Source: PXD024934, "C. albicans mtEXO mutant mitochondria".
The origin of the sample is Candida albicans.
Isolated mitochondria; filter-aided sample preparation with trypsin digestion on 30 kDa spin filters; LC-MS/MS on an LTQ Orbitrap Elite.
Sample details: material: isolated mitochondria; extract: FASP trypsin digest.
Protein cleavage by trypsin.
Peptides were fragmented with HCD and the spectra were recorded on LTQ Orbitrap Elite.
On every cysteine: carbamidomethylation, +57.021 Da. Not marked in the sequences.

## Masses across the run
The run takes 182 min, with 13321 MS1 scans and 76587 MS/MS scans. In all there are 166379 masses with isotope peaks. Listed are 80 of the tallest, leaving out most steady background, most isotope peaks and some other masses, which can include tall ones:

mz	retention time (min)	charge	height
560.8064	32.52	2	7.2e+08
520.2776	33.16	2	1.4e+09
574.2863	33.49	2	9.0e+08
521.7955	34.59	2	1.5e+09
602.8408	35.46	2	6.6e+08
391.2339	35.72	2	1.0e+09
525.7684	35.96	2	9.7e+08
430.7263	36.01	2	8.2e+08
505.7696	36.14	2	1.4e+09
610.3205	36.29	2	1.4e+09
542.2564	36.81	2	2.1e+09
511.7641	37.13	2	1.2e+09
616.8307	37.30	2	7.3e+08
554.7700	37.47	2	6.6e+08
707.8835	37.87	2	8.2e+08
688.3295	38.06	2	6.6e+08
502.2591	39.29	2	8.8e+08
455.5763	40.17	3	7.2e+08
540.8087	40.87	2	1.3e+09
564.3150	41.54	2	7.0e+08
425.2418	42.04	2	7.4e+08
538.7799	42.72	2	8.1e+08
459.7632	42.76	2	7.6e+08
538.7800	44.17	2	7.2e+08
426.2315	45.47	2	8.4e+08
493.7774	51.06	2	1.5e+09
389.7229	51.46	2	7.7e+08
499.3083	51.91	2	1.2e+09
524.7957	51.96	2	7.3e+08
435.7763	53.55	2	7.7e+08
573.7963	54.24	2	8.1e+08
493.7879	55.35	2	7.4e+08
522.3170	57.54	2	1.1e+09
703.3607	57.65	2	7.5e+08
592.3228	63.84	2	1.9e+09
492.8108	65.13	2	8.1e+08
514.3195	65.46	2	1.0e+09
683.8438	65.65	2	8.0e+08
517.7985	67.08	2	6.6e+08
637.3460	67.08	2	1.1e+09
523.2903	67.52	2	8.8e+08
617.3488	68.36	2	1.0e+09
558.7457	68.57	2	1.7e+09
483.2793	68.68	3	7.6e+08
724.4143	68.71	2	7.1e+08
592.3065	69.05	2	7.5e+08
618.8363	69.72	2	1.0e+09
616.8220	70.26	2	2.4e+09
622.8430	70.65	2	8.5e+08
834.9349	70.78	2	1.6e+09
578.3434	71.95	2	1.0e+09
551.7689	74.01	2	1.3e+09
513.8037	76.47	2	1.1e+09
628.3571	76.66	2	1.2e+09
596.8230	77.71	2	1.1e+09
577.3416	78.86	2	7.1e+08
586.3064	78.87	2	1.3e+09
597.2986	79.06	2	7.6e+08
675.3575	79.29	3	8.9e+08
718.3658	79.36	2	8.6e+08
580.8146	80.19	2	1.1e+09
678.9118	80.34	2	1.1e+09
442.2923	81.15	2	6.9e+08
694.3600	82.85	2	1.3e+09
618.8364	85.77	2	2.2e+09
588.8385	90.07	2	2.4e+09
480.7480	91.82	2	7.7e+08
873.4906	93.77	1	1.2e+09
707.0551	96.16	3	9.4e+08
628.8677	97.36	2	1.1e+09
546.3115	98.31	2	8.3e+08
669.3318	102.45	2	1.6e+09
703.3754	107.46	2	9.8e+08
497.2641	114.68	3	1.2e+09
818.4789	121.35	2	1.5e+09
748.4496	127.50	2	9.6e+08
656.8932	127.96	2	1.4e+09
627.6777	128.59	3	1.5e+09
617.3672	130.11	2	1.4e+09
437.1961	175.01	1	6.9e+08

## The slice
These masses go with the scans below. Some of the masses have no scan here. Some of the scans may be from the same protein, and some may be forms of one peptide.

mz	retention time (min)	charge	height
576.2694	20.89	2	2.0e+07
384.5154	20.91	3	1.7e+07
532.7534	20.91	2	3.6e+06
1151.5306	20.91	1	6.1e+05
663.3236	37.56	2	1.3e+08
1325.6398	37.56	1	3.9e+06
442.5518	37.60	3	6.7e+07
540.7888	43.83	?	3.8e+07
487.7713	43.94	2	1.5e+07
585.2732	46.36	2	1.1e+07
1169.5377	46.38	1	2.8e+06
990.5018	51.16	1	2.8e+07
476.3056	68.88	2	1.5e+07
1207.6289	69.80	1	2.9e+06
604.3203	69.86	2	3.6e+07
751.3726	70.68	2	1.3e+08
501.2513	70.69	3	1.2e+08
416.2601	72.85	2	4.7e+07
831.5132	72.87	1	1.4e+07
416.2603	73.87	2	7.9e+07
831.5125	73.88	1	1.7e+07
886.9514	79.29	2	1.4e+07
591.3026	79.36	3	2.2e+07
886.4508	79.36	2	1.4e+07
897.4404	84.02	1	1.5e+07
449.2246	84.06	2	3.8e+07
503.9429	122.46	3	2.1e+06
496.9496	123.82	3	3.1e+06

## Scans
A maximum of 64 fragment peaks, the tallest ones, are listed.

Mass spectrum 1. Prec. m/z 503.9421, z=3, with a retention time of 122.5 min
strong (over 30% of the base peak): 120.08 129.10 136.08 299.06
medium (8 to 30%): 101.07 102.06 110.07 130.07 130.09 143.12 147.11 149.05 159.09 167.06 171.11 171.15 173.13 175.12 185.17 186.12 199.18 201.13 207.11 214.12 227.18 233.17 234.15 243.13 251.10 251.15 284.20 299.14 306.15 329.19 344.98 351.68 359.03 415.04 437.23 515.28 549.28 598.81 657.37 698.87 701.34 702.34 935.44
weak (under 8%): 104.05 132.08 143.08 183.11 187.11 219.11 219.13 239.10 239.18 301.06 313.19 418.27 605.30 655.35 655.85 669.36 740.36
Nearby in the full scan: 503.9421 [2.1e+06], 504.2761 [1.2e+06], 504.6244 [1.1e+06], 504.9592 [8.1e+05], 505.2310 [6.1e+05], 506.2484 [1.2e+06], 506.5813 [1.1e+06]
Peptide matches:
1. LSLVGVFDPQVGTR plus a sodium ion in place of a proton (+21.982 Da), site not determined [40%]
Source protein: Acyl-coenzyme A oxidase (POX1-3, Q5AJD9), if the peptide is right
Fragment assignments: Imm-Q = 101.07, Imm-F = 120.08, a2 = 173.13, y1 = 175.12, b2-H2O = 183.11, b2 = 201.13, y6 2+ = 329.19, y10 2+ = 549.28, y11 2+ = 598.81, y12 2+ = 655.35, y12 2+ iso1 = 655.85, y6 = 657.37, y13 2+ = 698.87

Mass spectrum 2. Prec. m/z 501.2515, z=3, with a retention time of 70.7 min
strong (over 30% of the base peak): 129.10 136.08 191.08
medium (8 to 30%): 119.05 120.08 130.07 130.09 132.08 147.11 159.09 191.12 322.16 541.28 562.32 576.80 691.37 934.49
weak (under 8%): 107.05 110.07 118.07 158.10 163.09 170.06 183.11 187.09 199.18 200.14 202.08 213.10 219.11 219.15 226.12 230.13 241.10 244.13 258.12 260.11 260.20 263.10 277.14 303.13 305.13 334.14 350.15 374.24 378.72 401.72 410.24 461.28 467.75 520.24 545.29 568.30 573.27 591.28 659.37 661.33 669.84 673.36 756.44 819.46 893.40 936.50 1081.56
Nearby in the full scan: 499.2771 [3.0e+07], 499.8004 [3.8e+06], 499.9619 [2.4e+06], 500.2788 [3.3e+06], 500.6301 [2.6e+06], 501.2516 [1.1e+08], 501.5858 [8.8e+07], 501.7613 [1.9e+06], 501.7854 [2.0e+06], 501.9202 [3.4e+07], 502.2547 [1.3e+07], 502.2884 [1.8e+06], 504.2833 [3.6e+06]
Peptide matches:
1. YWAFDKETSNIK [99%]
Source protein: Acyl-coenzyme A oxidase (POX1-3, Q5AJD9)
Fragment assignments: Imm-F = 120.08, y1-H2O = 129.10, y1-NH3 = 130.09, Imm-Y = 136.08, y1 = 147.11, Imm-W = 159.09, int(AF-CO) = 191.12, int(SN) = 202.08, int(AF) = 219.11, int(WA-CO) = 230.13, int(DK) = 244.13, int(WA) = 258.12, y2 = 260.20, int(FD) = 263.10, int(TSN) = 303.13, a2 = 322.16, int(AFD) = 334.14, b2 = 350.15, y3 = 374.24, y7-NH3 2+ = 401.72, y7 2+ = 410.24, y4 = 461.28, y8 2+ = 467.75, y9 2+ = 541.28, y5-NH3 = 545.29, y5 = 562.32, y10 2+ = 576.80, y11-NH3 2+ = 661.33, y11 2+ = 669.84, y6-H2O = 673.36, y6 = 691.37, y7 = 819.46, y8 = 934.49, y9 = 1081.56

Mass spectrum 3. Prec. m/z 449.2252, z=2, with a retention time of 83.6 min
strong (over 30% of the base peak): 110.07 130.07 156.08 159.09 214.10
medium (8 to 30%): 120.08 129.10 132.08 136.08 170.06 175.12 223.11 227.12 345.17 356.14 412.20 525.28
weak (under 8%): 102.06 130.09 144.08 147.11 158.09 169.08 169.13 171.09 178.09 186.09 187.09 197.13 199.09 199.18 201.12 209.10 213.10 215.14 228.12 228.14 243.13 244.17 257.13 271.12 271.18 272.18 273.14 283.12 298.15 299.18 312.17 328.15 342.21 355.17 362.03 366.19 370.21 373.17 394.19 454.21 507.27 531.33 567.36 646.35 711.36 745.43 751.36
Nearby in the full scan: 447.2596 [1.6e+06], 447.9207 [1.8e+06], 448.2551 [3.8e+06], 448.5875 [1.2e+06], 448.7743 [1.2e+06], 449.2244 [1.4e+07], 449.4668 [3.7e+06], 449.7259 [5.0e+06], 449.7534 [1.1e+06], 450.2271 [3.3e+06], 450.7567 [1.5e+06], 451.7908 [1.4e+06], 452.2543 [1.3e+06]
Peptide matches:
1. WWIGGAAH [99%]
Source protein: Acyl-coenzyme A oxidase (POX1-3, Q5AJD9)
Fragment assignments: Imm-H = 110.07, y1 = 156.08, Imm-W = 159.09, int(GGA) = 186.09, y2-H2O = 209.10, y2 = 227.12, int(IGG) = 228.14, int(GGAA) = 257.13, y3 = 298.15, a2 = 345.17, y4 = 355.17, b2 = 373.17, y5 = 412.20, y6 = 525.28, y7 = 711.36

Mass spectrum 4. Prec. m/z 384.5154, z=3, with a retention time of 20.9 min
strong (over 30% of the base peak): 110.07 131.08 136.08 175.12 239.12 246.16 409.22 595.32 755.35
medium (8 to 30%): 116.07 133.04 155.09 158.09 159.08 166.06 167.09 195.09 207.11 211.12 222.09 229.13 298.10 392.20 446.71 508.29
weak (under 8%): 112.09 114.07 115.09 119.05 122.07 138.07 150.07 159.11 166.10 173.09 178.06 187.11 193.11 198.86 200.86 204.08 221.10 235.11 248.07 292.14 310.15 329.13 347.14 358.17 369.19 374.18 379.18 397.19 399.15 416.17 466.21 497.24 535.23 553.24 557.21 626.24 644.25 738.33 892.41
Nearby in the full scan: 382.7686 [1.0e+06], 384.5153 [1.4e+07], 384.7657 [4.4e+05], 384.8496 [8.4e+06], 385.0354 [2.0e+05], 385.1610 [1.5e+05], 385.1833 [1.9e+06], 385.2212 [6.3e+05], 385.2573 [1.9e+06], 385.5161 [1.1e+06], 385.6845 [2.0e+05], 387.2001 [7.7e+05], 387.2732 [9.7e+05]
Peptide matches:
1. SATHCSVYAR [99%]
Source protein: Acyl-coenzyme A oxidase (POX1-3, Q5AJD9)
Fragment assignments: Imm-H = 110.07, Imm-R-NH3 = 112.09, a2 = 131.08, Imm-C(cam) = 133.04, Imm-Y = 136.08, y1-NH3 = 158.09, b2 = 159.08, int(SV-CO) = 159.11, int(AT) = 173.09, y1 = 175.12, int(SV) = 187.11, int(YA-CO) = 207.11, int(TH-CO) = 211.12, int(TH-H2O) = 221.10, y2-NH3 = 229.13, int(YA) = 235.11, int(TH) = 239.12, y2 = 246.16, int(CS) = 248.07, int(ATH-H2O) = 292.14, int(HC) = 298.10, int(ATH) = 310.15, int(CSV-H2O) = 329.13, int(CSV) = 347.14, a4 = 369.19, b4-H2O = 379.18, y3-NH3 = 392.20, b4 = 397.19, int(THC) = 399.15, y3 = 409.22, y7 2+ = 446.71, y8 2+ = 497.24, y4 = 508.29, b5 = 557.21, y5 = 595.32, b6-H2O = 626.24, b6 = 644.25, y6-NH3 = 738.33, y6 = 755.35, y7 = 892.41

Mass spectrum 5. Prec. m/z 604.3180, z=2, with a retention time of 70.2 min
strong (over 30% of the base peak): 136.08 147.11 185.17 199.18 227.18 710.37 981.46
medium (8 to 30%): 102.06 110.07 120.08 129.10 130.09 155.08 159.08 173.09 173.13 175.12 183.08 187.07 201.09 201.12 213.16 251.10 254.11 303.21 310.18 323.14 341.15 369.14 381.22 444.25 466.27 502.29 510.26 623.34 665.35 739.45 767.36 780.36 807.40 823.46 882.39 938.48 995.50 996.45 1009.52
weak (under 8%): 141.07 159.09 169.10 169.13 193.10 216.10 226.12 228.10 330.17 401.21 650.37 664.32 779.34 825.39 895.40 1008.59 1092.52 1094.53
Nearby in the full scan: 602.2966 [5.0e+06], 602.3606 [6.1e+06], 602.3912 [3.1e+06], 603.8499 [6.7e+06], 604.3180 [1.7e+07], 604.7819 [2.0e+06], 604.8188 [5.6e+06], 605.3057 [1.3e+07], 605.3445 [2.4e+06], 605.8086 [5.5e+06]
Peptide matches:
1. LIVDGEDYGVK [99%]
Source protein: Acyl-coenzyme A oxidase (POX1-3, Q5AJD9)
Fragment assignments: Imm-E = 102.06, y1-H2O = 129.10, y1-NH3 = 130.09, Imm-Y = 136.08, y1 = 147.11, a2 = 199.18, b2 = 227.18, y3 = 303.21, y4 = 466.27, y7 = 767.36, y8 = 882.39, y9 = 981.46, y10 = 1094.53

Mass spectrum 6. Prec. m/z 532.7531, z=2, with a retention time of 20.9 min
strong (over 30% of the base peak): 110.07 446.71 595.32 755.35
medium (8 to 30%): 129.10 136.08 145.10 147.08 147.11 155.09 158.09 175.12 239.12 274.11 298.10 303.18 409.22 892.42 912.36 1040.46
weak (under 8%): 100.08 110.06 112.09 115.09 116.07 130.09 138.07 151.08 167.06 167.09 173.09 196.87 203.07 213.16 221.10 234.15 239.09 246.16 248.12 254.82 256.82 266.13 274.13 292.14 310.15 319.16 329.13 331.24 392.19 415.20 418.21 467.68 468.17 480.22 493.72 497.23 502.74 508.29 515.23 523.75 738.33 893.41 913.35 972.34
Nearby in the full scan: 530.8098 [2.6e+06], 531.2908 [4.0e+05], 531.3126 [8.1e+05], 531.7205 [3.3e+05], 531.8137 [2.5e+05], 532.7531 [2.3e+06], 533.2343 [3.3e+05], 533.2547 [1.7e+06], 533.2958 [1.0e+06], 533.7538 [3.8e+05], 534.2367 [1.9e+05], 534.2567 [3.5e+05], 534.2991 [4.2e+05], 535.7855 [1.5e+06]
Against scan 4, this peptide measures about 87.03 Da lighter. The two peak together, so the shorter may have broken off the longer in the ion source. The peaks in common include that scan's y2, y3, y4, y5, y6, y7, y7 2+ and y8 2+. Shifted by that mass: that scan's b4 to 310.15 (b3 here).
Peptide matches:
1. ATHCSVYAR [99%]
Source protein: Acyl-coenzyme A oxidase (POX1-3, Q5AJD9)
Fragment assignments: Imm-H = 110.07, Imm-R-NH3 = 112.09, Imm-Y = 136.08, a2 = 145.10, y1-NH3 = 158.09, b2 = 173.09, y1 = 175.12, int(TH-H2O) = 221.10, int(TH) = 239.12, y2 = 246.16, b3-H2O = 292.14, int(HC) = 298.10, b3 = 310.15, y3-NH3 = 392.19, y3 = 409.22, y7 2+ = 446.71, y8 2+ = 497.23, y4 = 508.29, prec-H2O 2+ = 523.75, y5 = 595.32, y6-NH3 = 738.33, y6 = 755.35, y7 = 892.42

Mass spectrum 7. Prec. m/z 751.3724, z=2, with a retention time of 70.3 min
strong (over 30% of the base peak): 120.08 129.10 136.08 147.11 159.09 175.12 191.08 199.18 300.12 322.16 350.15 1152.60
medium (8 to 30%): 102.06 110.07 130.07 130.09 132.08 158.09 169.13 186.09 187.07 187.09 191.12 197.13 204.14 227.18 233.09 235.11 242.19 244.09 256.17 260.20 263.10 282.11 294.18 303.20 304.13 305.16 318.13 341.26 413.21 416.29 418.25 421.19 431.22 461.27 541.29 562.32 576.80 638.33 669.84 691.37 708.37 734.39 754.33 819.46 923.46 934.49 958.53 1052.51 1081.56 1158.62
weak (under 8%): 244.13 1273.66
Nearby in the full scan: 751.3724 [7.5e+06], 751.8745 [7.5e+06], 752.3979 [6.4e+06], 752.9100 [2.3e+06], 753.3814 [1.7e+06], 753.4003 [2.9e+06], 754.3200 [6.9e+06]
Same neutral mass as scan 2, at another charge and at about the same time. Recurring here: that scan's y5, y6, y7, y8, y9, y9 2+, y10 2+ and y11 2+.
Peptide matches:
1. YWAFDKETSNIK [99%]
Source protein: Acyl-coenzyme A oxidase (POX1-3, Q5AJD9)
Fragment assignments: Imm-E = 102.06, Imm-F = 120.08, y1-H2O = 129.10, y1-NH3 = 130.09, Imm-Y = 136.08, y1 = 147.11, Imm-W = 159.09, int(FD-CO) = 235.11, y2-H2O = 242.19, int(DK) = 244.13, y2 = 260.20, int(FD) = 263.10, int(ETS-H2O) = 300.12, int(ETS) = 318.13, a2 = 322.16, b2 = 350.15, b3 = 421.19, y4 = 461.27, y9 2+ = 541.29, y5 = 562.32, y10 2+ = 576.80, y11 2+ = 669.84, y6 = 691.37, y7 = 819.46, y8 = 934.49, y9 = 1081.56, y10 = 1152.60

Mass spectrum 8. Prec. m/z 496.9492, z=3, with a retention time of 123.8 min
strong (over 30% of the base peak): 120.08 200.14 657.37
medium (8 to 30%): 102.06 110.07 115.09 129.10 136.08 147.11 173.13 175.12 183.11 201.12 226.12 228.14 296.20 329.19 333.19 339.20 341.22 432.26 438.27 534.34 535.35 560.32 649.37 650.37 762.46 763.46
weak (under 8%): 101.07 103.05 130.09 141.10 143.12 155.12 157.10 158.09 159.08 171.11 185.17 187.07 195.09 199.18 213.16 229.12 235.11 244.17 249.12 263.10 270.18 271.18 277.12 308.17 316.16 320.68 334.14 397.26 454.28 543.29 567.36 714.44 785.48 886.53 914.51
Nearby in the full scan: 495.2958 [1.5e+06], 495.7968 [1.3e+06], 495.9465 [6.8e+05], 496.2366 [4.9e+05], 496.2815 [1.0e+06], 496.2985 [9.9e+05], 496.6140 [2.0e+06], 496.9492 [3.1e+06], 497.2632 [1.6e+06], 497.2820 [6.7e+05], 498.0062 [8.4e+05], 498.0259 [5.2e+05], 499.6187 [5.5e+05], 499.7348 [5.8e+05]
Peptide matches:
1. LSLVGVFDPQVGTR selected as M+1 [90%]
Source protein: Acyl-coenzyme A oxidase (POX1-3, Q5AJD9)
Fragment assignments: Imm-Q = 101.07, Imm-F = 120.08, int(VG-CO) = 129.10, int(VG) = 157.10, y1-NH3 = 158.09, int(GT) = 159.08, a2 = 173.13, y1 = 175.12, b2-H2O = 183.11, int(LV-CO) = 185.17, int(QV-CO) = 200.14, b2 = 201.12, int(LV) = 213.16, int(PQ) = 226.12, int(QV) = 228.14, int(FD-CO) = 235.11, int(FD) = 263.10, int(LVG) = 270.18, b3-H2O = 296.20, y6-NH3 2+ = 320.68, y6 2+ = 329.19, y3 = 333.19, y4 = 432.26, y5-NH3 = 543.29, y5 = 560.32, y6 = 657.37

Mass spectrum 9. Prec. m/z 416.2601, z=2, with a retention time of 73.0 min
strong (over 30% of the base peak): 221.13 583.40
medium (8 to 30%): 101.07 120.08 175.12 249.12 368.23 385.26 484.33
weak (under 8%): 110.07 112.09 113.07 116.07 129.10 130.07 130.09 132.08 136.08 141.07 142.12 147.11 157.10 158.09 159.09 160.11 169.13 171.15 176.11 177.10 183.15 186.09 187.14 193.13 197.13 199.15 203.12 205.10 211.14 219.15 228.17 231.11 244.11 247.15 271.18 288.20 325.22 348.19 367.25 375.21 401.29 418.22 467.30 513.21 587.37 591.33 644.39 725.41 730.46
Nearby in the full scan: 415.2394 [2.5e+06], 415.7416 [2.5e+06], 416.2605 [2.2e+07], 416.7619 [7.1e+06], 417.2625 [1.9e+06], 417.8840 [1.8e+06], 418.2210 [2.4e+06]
Peptide matches:
1. TFVVPLR [99%]
Source protein: Acyl-coenzyme A oxidase (POX1-3, Q5AJD9)
Fragment assignments: Imm-R-NH3 = 112.09, Imm-F = 120.08, y1-NH3 = 158.09, int(VP-CO) = 169.13, int(VV-CO) = 171.15, y1 = 175.12, int(PL-CO) = 183.15, int(VP) = 197.13, int(VV) = 199.15, int(PL) = 211.14, int(FV-CO) = 219.15, a2 = 221.13, b2-H2O = 231.11, int(FV) = 247.15, b2 = 249.12, y2-NH3 = 271.18, y2 = 288.20, b3 = 348.19, y3-H2O = 367.25, y3-NH3 = 368.23, y3 = 385.26, y4-NH3 = 467.30, y4 = 484.33, y5 = 583.40, y6 = 730.46

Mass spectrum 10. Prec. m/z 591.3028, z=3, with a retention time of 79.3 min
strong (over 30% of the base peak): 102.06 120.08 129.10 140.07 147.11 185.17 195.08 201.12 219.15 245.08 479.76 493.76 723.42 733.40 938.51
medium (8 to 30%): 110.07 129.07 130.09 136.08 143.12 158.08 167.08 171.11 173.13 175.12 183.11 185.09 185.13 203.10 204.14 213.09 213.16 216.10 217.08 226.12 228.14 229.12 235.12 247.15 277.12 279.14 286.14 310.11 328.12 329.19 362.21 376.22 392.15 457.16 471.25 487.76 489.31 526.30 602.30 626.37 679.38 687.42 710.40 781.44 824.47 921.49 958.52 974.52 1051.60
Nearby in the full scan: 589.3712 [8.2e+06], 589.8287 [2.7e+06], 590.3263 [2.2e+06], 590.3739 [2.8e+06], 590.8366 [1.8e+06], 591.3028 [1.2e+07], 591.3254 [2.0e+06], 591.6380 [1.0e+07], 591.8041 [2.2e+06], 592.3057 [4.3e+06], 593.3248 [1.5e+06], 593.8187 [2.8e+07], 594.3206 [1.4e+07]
Peptide matches:
1. ETDEFVINTPHIGATK [99%]
Source protein: Acyl-coenzyme A oxidase (POX1-3, Q5AJD9)
Fragment assignments: a1 = 102.06, Imm-H = 110.07, Imm-F = 120.08, y1-H2O = 129.10, y1-NH3 = 130.09, y1 = 147.11, a2 = 203.10, b2-H2O = 213.09, b3-H2O = 328.12, y7 2+ = 362.21, y4 = 376.22, int(DEF) = 392.15, b4-H2O = 457.16, y5 = 489.31, y10 2+ = 526.30, y6 = 626.37, y7 = 723.42, y8 = 824.47, y9-NH3 = 921.49, y9 = 938.51, y10 = 1051.60

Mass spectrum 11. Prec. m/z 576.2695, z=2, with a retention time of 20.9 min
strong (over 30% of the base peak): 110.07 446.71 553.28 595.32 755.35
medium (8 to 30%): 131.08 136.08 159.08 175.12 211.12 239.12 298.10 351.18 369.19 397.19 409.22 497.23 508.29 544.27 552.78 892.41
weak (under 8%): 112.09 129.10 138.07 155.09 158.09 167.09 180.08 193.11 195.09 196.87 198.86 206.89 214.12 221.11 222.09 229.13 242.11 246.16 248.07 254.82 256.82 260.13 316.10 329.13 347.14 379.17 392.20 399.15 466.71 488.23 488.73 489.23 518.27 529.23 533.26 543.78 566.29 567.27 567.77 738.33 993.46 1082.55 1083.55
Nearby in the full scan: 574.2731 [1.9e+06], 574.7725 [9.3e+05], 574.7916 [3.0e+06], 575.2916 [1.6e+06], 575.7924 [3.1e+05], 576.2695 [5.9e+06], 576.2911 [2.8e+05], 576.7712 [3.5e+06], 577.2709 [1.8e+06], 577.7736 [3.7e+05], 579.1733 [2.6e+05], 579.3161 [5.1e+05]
The same neutral mass as scan 4, at another charge and at about the same time. Recurring here: that scan's y2, y3, y4, y5, y6, y7, y7 2+ and y8 2+.
Peptide matches:
1. SATHCSVYAR [99%]
Source protein: Acyl-coenzyme A oxidase (POX1-3, Q5AJD9)
Fragment assignments: Imm-H = 110.07, Imm-R-NH3 = 112.09, a2 = 131.08, Imm-Y = 136.08, y1-NH3 = 158.09, b2 = 159.08, y1 = 175.12, int(TH-CO) = 211.12, int(TH-H2O) = 221.11, y2-NH3 = 229.13, int(TH) = 239.12, b3-H2O = 242.11, y2 = 246.16, int(CS) = 248.07, b3 = 260.13, int(HC) = 298.10, int(CSV-H2O) = 329.13, int(CSV) = 347.14, a4 = 369.19, b4-H2O = 379.17, y3-NH3 = 392.20, b4 = 397.19, int(THC) = 399.15, y3 = 409.22, y7 2+ = 446.71, y8-H2O 2+ = 488.23, y8 2+ = 497.23, y4 = 508.29, prec-H2O 2+ = 567.27, prec-H2O 2+ iso1 = 567.77, y5 = 595.32, y6-NH3 = 738.33, y6 = 755.35, y7 = 892.41, y8 = 993.46

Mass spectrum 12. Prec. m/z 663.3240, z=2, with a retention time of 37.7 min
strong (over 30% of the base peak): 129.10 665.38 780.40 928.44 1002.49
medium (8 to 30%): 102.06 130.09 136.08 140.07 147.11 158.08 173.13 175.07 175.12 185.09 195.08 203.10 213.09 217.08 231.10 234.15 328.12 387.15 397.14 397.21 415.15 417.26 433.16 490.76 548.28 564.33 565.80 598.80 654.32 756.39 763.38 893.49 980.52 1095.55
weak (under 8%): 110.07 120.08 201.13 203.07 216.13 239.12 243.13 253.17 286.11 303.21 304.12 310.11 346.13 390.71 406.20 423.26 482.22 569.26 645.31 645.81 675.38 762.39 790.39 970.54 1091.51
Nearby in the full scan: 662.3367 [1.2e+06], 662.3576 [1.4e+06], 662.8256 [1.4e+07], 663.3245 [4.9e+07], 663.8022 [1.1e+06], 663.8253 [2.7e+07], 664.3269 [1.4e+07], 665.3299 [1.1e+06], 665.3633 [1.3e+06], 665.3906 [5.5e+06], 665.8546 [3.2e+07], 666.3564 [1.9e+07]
Peptide matches:
1. ETDSIDTFNKR [99%]
Source protein: Acyl-coenzyme A oxidase (POX1-3, Q5AJD9)
Fragment assignments: a1 = 102.06, Imm-F = 120.08, int(SI-CO) = 173.13, int(DS-CO) = 175.07, y1 = 175.12, int(SI) = 201.13, int(DS) = 203.07, a2 = 203.10, b2-H2O = 213.09, int(TD) = 217.08, b2 = 231.10, int(TDS-H2O) = 286.11, y2 = 303.21, int(TDS) = 304.12, b3-H2O = 328.12, b3 = 346.13, y6 2+ = 390.71, b4-H2O = 415.15, y3 = 417.26, b4 = 433.16, y8 2+ = 490.76, y9 2+ = 548.28, y4 = 564.33, y10 2+ = 598.80, prec-H2O 2+ = 654.32, y5 = 665.38, y6-H2O = 762.39, y6-NH3 = 763.38, y6 = 780.40, y7 = 893.49, y8 = 980.52, y9 = 1095.55

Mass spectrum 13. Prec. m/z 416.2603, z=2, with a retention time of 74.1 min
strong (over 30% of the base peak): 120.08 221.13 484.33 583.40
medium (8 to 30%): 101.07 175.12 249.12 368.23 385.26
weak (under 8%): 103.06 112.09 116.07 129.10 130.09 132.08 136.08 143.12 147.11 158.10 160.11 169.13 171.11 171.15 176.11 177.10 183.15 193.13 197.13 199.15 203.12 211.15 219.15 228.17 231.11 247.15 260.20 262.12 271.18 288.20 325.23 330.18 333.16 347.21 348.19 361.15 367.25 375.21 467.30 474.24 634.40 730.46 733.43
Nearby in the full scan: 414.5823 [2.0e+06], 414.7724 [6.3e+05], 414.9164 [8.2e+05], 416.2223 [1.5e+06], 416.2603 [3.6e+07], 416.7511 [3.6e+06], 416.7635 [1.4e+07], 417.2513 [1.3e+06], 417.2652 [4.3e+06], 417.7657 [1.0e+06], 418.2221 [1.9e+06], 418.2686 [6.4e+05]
The same precursor as scan 9. The peaks in common include scan 9's b2, b3, y1, y2, y3, y4, y5 and y6.
Peptide matches:
1. TFVVPLR [99%]
Source protein: Acyl-coenzyme A oxidase (POX1-3, Q5AJD9)
Fragment assignments: Imm-R-NH3 = 112.09, Imm-F = 120.08, int(VP-CO) = 169.13, int(VV-CO) = 171.15, y1 = 175.12, int(PL-CO) = 183.15, int(VP) = 197.13, int(VV) = 199.15, int(PL) = 211.15, int(FV-CO) = 219.15, a2 = 221.13, b2-H2O = 231.11, int(FV) = 247.15, b2 = 249.12, y2-NH3 = 271.18, y2 = 288.20, b3-H2O = 330.18, b3 = 348.19, y3-H2O = 367.25, y3-NH3 = 368.23, y3 = 385.26, y4-NH3 = 467.30, y4 = 484.33, y5 = 583.40, y6 = 730.46

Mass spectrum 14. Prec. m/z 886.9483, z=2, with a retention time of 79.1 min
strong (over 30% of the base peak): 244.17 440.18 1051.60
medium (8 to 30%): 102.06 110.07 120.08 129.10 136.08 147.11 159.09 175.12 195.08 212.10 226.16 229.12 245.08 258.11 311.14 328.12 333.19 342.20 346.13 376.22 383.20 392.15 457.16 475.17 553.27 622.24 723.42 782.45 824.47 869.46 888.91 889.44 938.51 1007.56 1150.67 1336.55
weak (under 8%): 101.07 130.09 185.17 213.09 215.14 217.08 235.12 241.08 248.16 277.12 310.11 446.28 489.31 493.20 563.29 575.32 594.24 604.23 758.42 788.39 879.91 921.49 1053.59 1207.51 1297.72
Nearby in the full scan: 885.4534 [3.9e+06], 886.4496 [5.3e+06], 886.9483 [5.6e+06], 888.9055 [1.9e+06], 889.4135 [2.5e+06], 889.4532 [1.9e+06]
Peptide matches:
1. ETDEFVINTPHIGATK selected as M+1 [99%]
Source protein: Acyl-coenzyme A oxidase (POX1-3, Q5AJD9)
Fragment assignments: a1 = 102.06, Imm-H = 110.07, Imm-F = 120.08, y1-H2O = 129.10, y1-NH3 = 130.09, y1 = 147.11, b2-H2O = 213.09, y2 = 248.16, b3-H2O = 328.12, b3 = 346.13, y4 = 376.22, int(DEF) = 392.15, b4-H2O = 457.16, b4 = 475.17, y5 = 489.31, int(TDEF) = 493.20, a5 = 594.24, b5-H2O = 604.23, b5 = 622.24, y7 = 723.42, y8 = 824.47, y9-NH3 = 921.49, y9 = 938.51, y10 = 1051.60, y11 = 1150.67, y12 = 1297.72

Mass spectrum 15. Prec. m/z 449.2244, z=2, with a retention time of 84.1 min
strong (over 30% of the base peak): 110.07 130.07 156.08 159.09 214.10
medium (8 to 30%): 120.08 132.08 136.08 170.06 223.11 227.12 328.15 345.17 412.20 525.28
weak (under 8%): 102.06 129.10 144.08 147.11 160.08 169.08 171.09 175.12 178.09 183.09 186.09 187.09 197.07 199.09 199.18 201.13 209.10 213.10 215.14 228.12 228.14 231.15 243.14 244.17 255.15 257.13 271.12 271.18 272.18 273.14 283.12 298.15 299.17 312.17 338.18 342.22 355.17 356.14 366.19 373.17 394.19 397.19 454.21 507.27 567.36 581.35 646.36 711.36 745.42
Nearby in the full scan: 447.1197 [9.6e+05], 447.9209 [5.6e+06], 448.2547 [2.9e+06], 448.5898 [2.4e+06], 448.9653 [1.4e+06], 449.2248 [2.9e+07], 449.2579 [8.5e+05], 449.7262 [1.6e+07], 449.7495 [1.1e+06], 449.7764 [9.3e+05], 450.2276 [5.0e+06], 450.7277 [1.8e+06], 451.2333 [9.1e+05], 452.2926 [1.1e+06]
The same precursor as scan 3. The peaks in common include scan 3's b2, y1, y2, y3, y4, y5, y6 and y7.
Peptide matches:
1. WWIGGAAH [99%]
Source protein: Acyl-coenzyme A oxidase (POX1-3, Q5AJD9)
Fragment assignments: Imm-H = 110.07, y1 = 156.08, Imm-W = 159.09, int(GGA) = 186.09, y2-H2O = 209.10, y2 = 227.12, int(IGG) = 228.14, int(GGAA) = 257.13, y3 = 298.15, int(IGGA) = 299.17, a2 = 345.17, y4 = 355.17, b2 = 373.17, y5 = 412.20, y6 = 525.28, y7 = 711.36

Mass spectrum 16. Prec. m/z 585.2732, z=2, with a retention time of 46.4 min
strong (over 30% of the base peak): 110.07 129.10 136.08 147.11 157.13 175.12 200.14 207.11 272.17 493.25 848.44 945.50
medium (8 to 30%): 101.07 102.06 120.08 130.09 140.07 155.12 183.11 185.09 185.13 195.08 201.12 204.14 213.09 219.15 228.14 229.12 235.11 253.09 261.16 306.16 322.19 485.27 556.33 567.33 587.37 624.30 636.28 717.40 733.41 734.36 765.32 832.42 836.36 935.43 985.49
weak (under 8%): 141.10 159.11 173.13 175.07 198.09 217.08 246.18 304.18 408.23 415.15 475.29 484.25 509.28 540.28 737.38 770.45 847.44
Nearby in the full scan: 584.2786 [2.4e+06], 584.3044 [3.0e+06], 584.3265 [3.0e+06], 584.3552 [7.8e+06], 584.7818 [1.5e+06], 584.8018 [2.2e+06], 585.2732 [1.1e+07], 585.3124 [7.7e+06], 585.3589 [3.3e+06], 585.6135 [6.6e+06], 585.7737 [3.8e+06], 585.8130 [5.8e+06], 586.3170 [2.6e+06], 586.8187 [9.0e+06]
Compared with scan 12, this peptide measures about 156.10 Da lighter. Shifted by that mass: that scan's y2 to 147.11 (y1 here), y3 to 261.16 (y2 here), y4 to 408.23 (y3 here), y5 to 509.28 (y4 here), y6 to 624.30 (y5 here).
Peptide matches:
1. ETDSIDTFNK [90%]
Source protein: Acyl-coenzyme A oxidase (POX1-3, Q5AJD9)
Fragment assignments: a1 = 102.06, Imm-F = 120.08, y1-H2O = 129.10, y1-NH3 = 130.09, y1 = 147.11, b2-H2O = 213.09, y2 = 261.16, y3 = 408.23, b4-H2O = 415.15, y4 = 509.28, y5 = 624.30, y6 = 737.38

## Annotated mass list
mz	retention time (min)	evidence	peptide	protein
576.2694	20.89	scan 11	SATHCSVYAR	POX1-3
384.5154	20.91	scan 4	SATHCSVYAR	POX1-3
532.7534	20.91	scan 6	ATHCSVYAR	POX1-3
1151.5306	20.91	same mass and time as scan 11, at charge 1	SATHCSVYAR	POX1-3
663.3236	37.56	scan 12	ETDSIDTFNKR	POX1-3
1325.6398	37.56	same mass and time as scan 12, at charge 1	ETDSIDTFNKR	POX1-3
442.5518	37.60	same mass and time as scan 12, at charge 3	ETDSIDTFNKR	POX1-3
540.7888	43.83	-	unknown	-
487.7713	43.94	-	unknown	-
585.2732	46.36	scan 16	ETDSIDTFNK	POX1-3
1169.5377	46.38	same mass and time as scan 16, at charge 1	ETDSIDTFNK	POX1-3
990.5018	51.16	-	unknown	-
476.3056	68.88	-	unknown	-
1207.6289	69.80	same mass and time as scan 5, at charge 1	LIVDGEDYGVK	POX1-3
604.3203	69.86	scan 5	LIVDGEDYGVK	POX1-3
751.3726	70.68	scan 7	YWAFDKETSNIK	POX1-3
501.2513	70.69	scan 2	YWAFDKETSNIK	POX1-3
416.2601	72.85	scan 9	TFVVPLR	POX1-3
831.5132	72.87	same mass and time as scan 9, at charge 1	TFVVPLR	POX1-3
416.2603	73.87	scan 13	TFVVPLR	POX1-3
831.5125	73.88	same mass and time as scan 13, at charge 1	TFVVPLR	POX1-3
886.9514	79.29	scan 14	ETDEFVINTPHIGATK selected as M+1	POX1-3
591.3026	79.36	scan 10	ETDEFVINTPHIGATK	POX1-3
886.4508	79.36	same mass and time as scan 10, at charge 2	ETDEFVINTPHIGATK	POX1-3
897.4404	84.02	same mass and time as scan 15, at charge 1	WWIGGAAH	POX1-3
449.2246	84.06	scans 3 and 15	WWIGGAAH	POX1-3
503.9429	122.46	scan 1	LSLVGVFDPQVGTR, carrying a sodium ion in place of a proton (+21.982 Da) at an undetermined site (only a guess)	POX1-3, if the peptide is right
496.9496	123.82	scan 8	LSLVGVFDPQVGTR selected as M+1	POX1-3

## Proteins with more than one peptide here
- Scans 2, 3, 4, 5, 6, 7, 8, 9, 10, 11, 12, 13, 14, 15 and 16: 10 peptides of Acyl-coenzyme A oxidase (POX1-3, Q5AJD9). These scans cover residues 91-115, 138-149 and 178-229 of its 709 residues. Scan 1 may belong here too.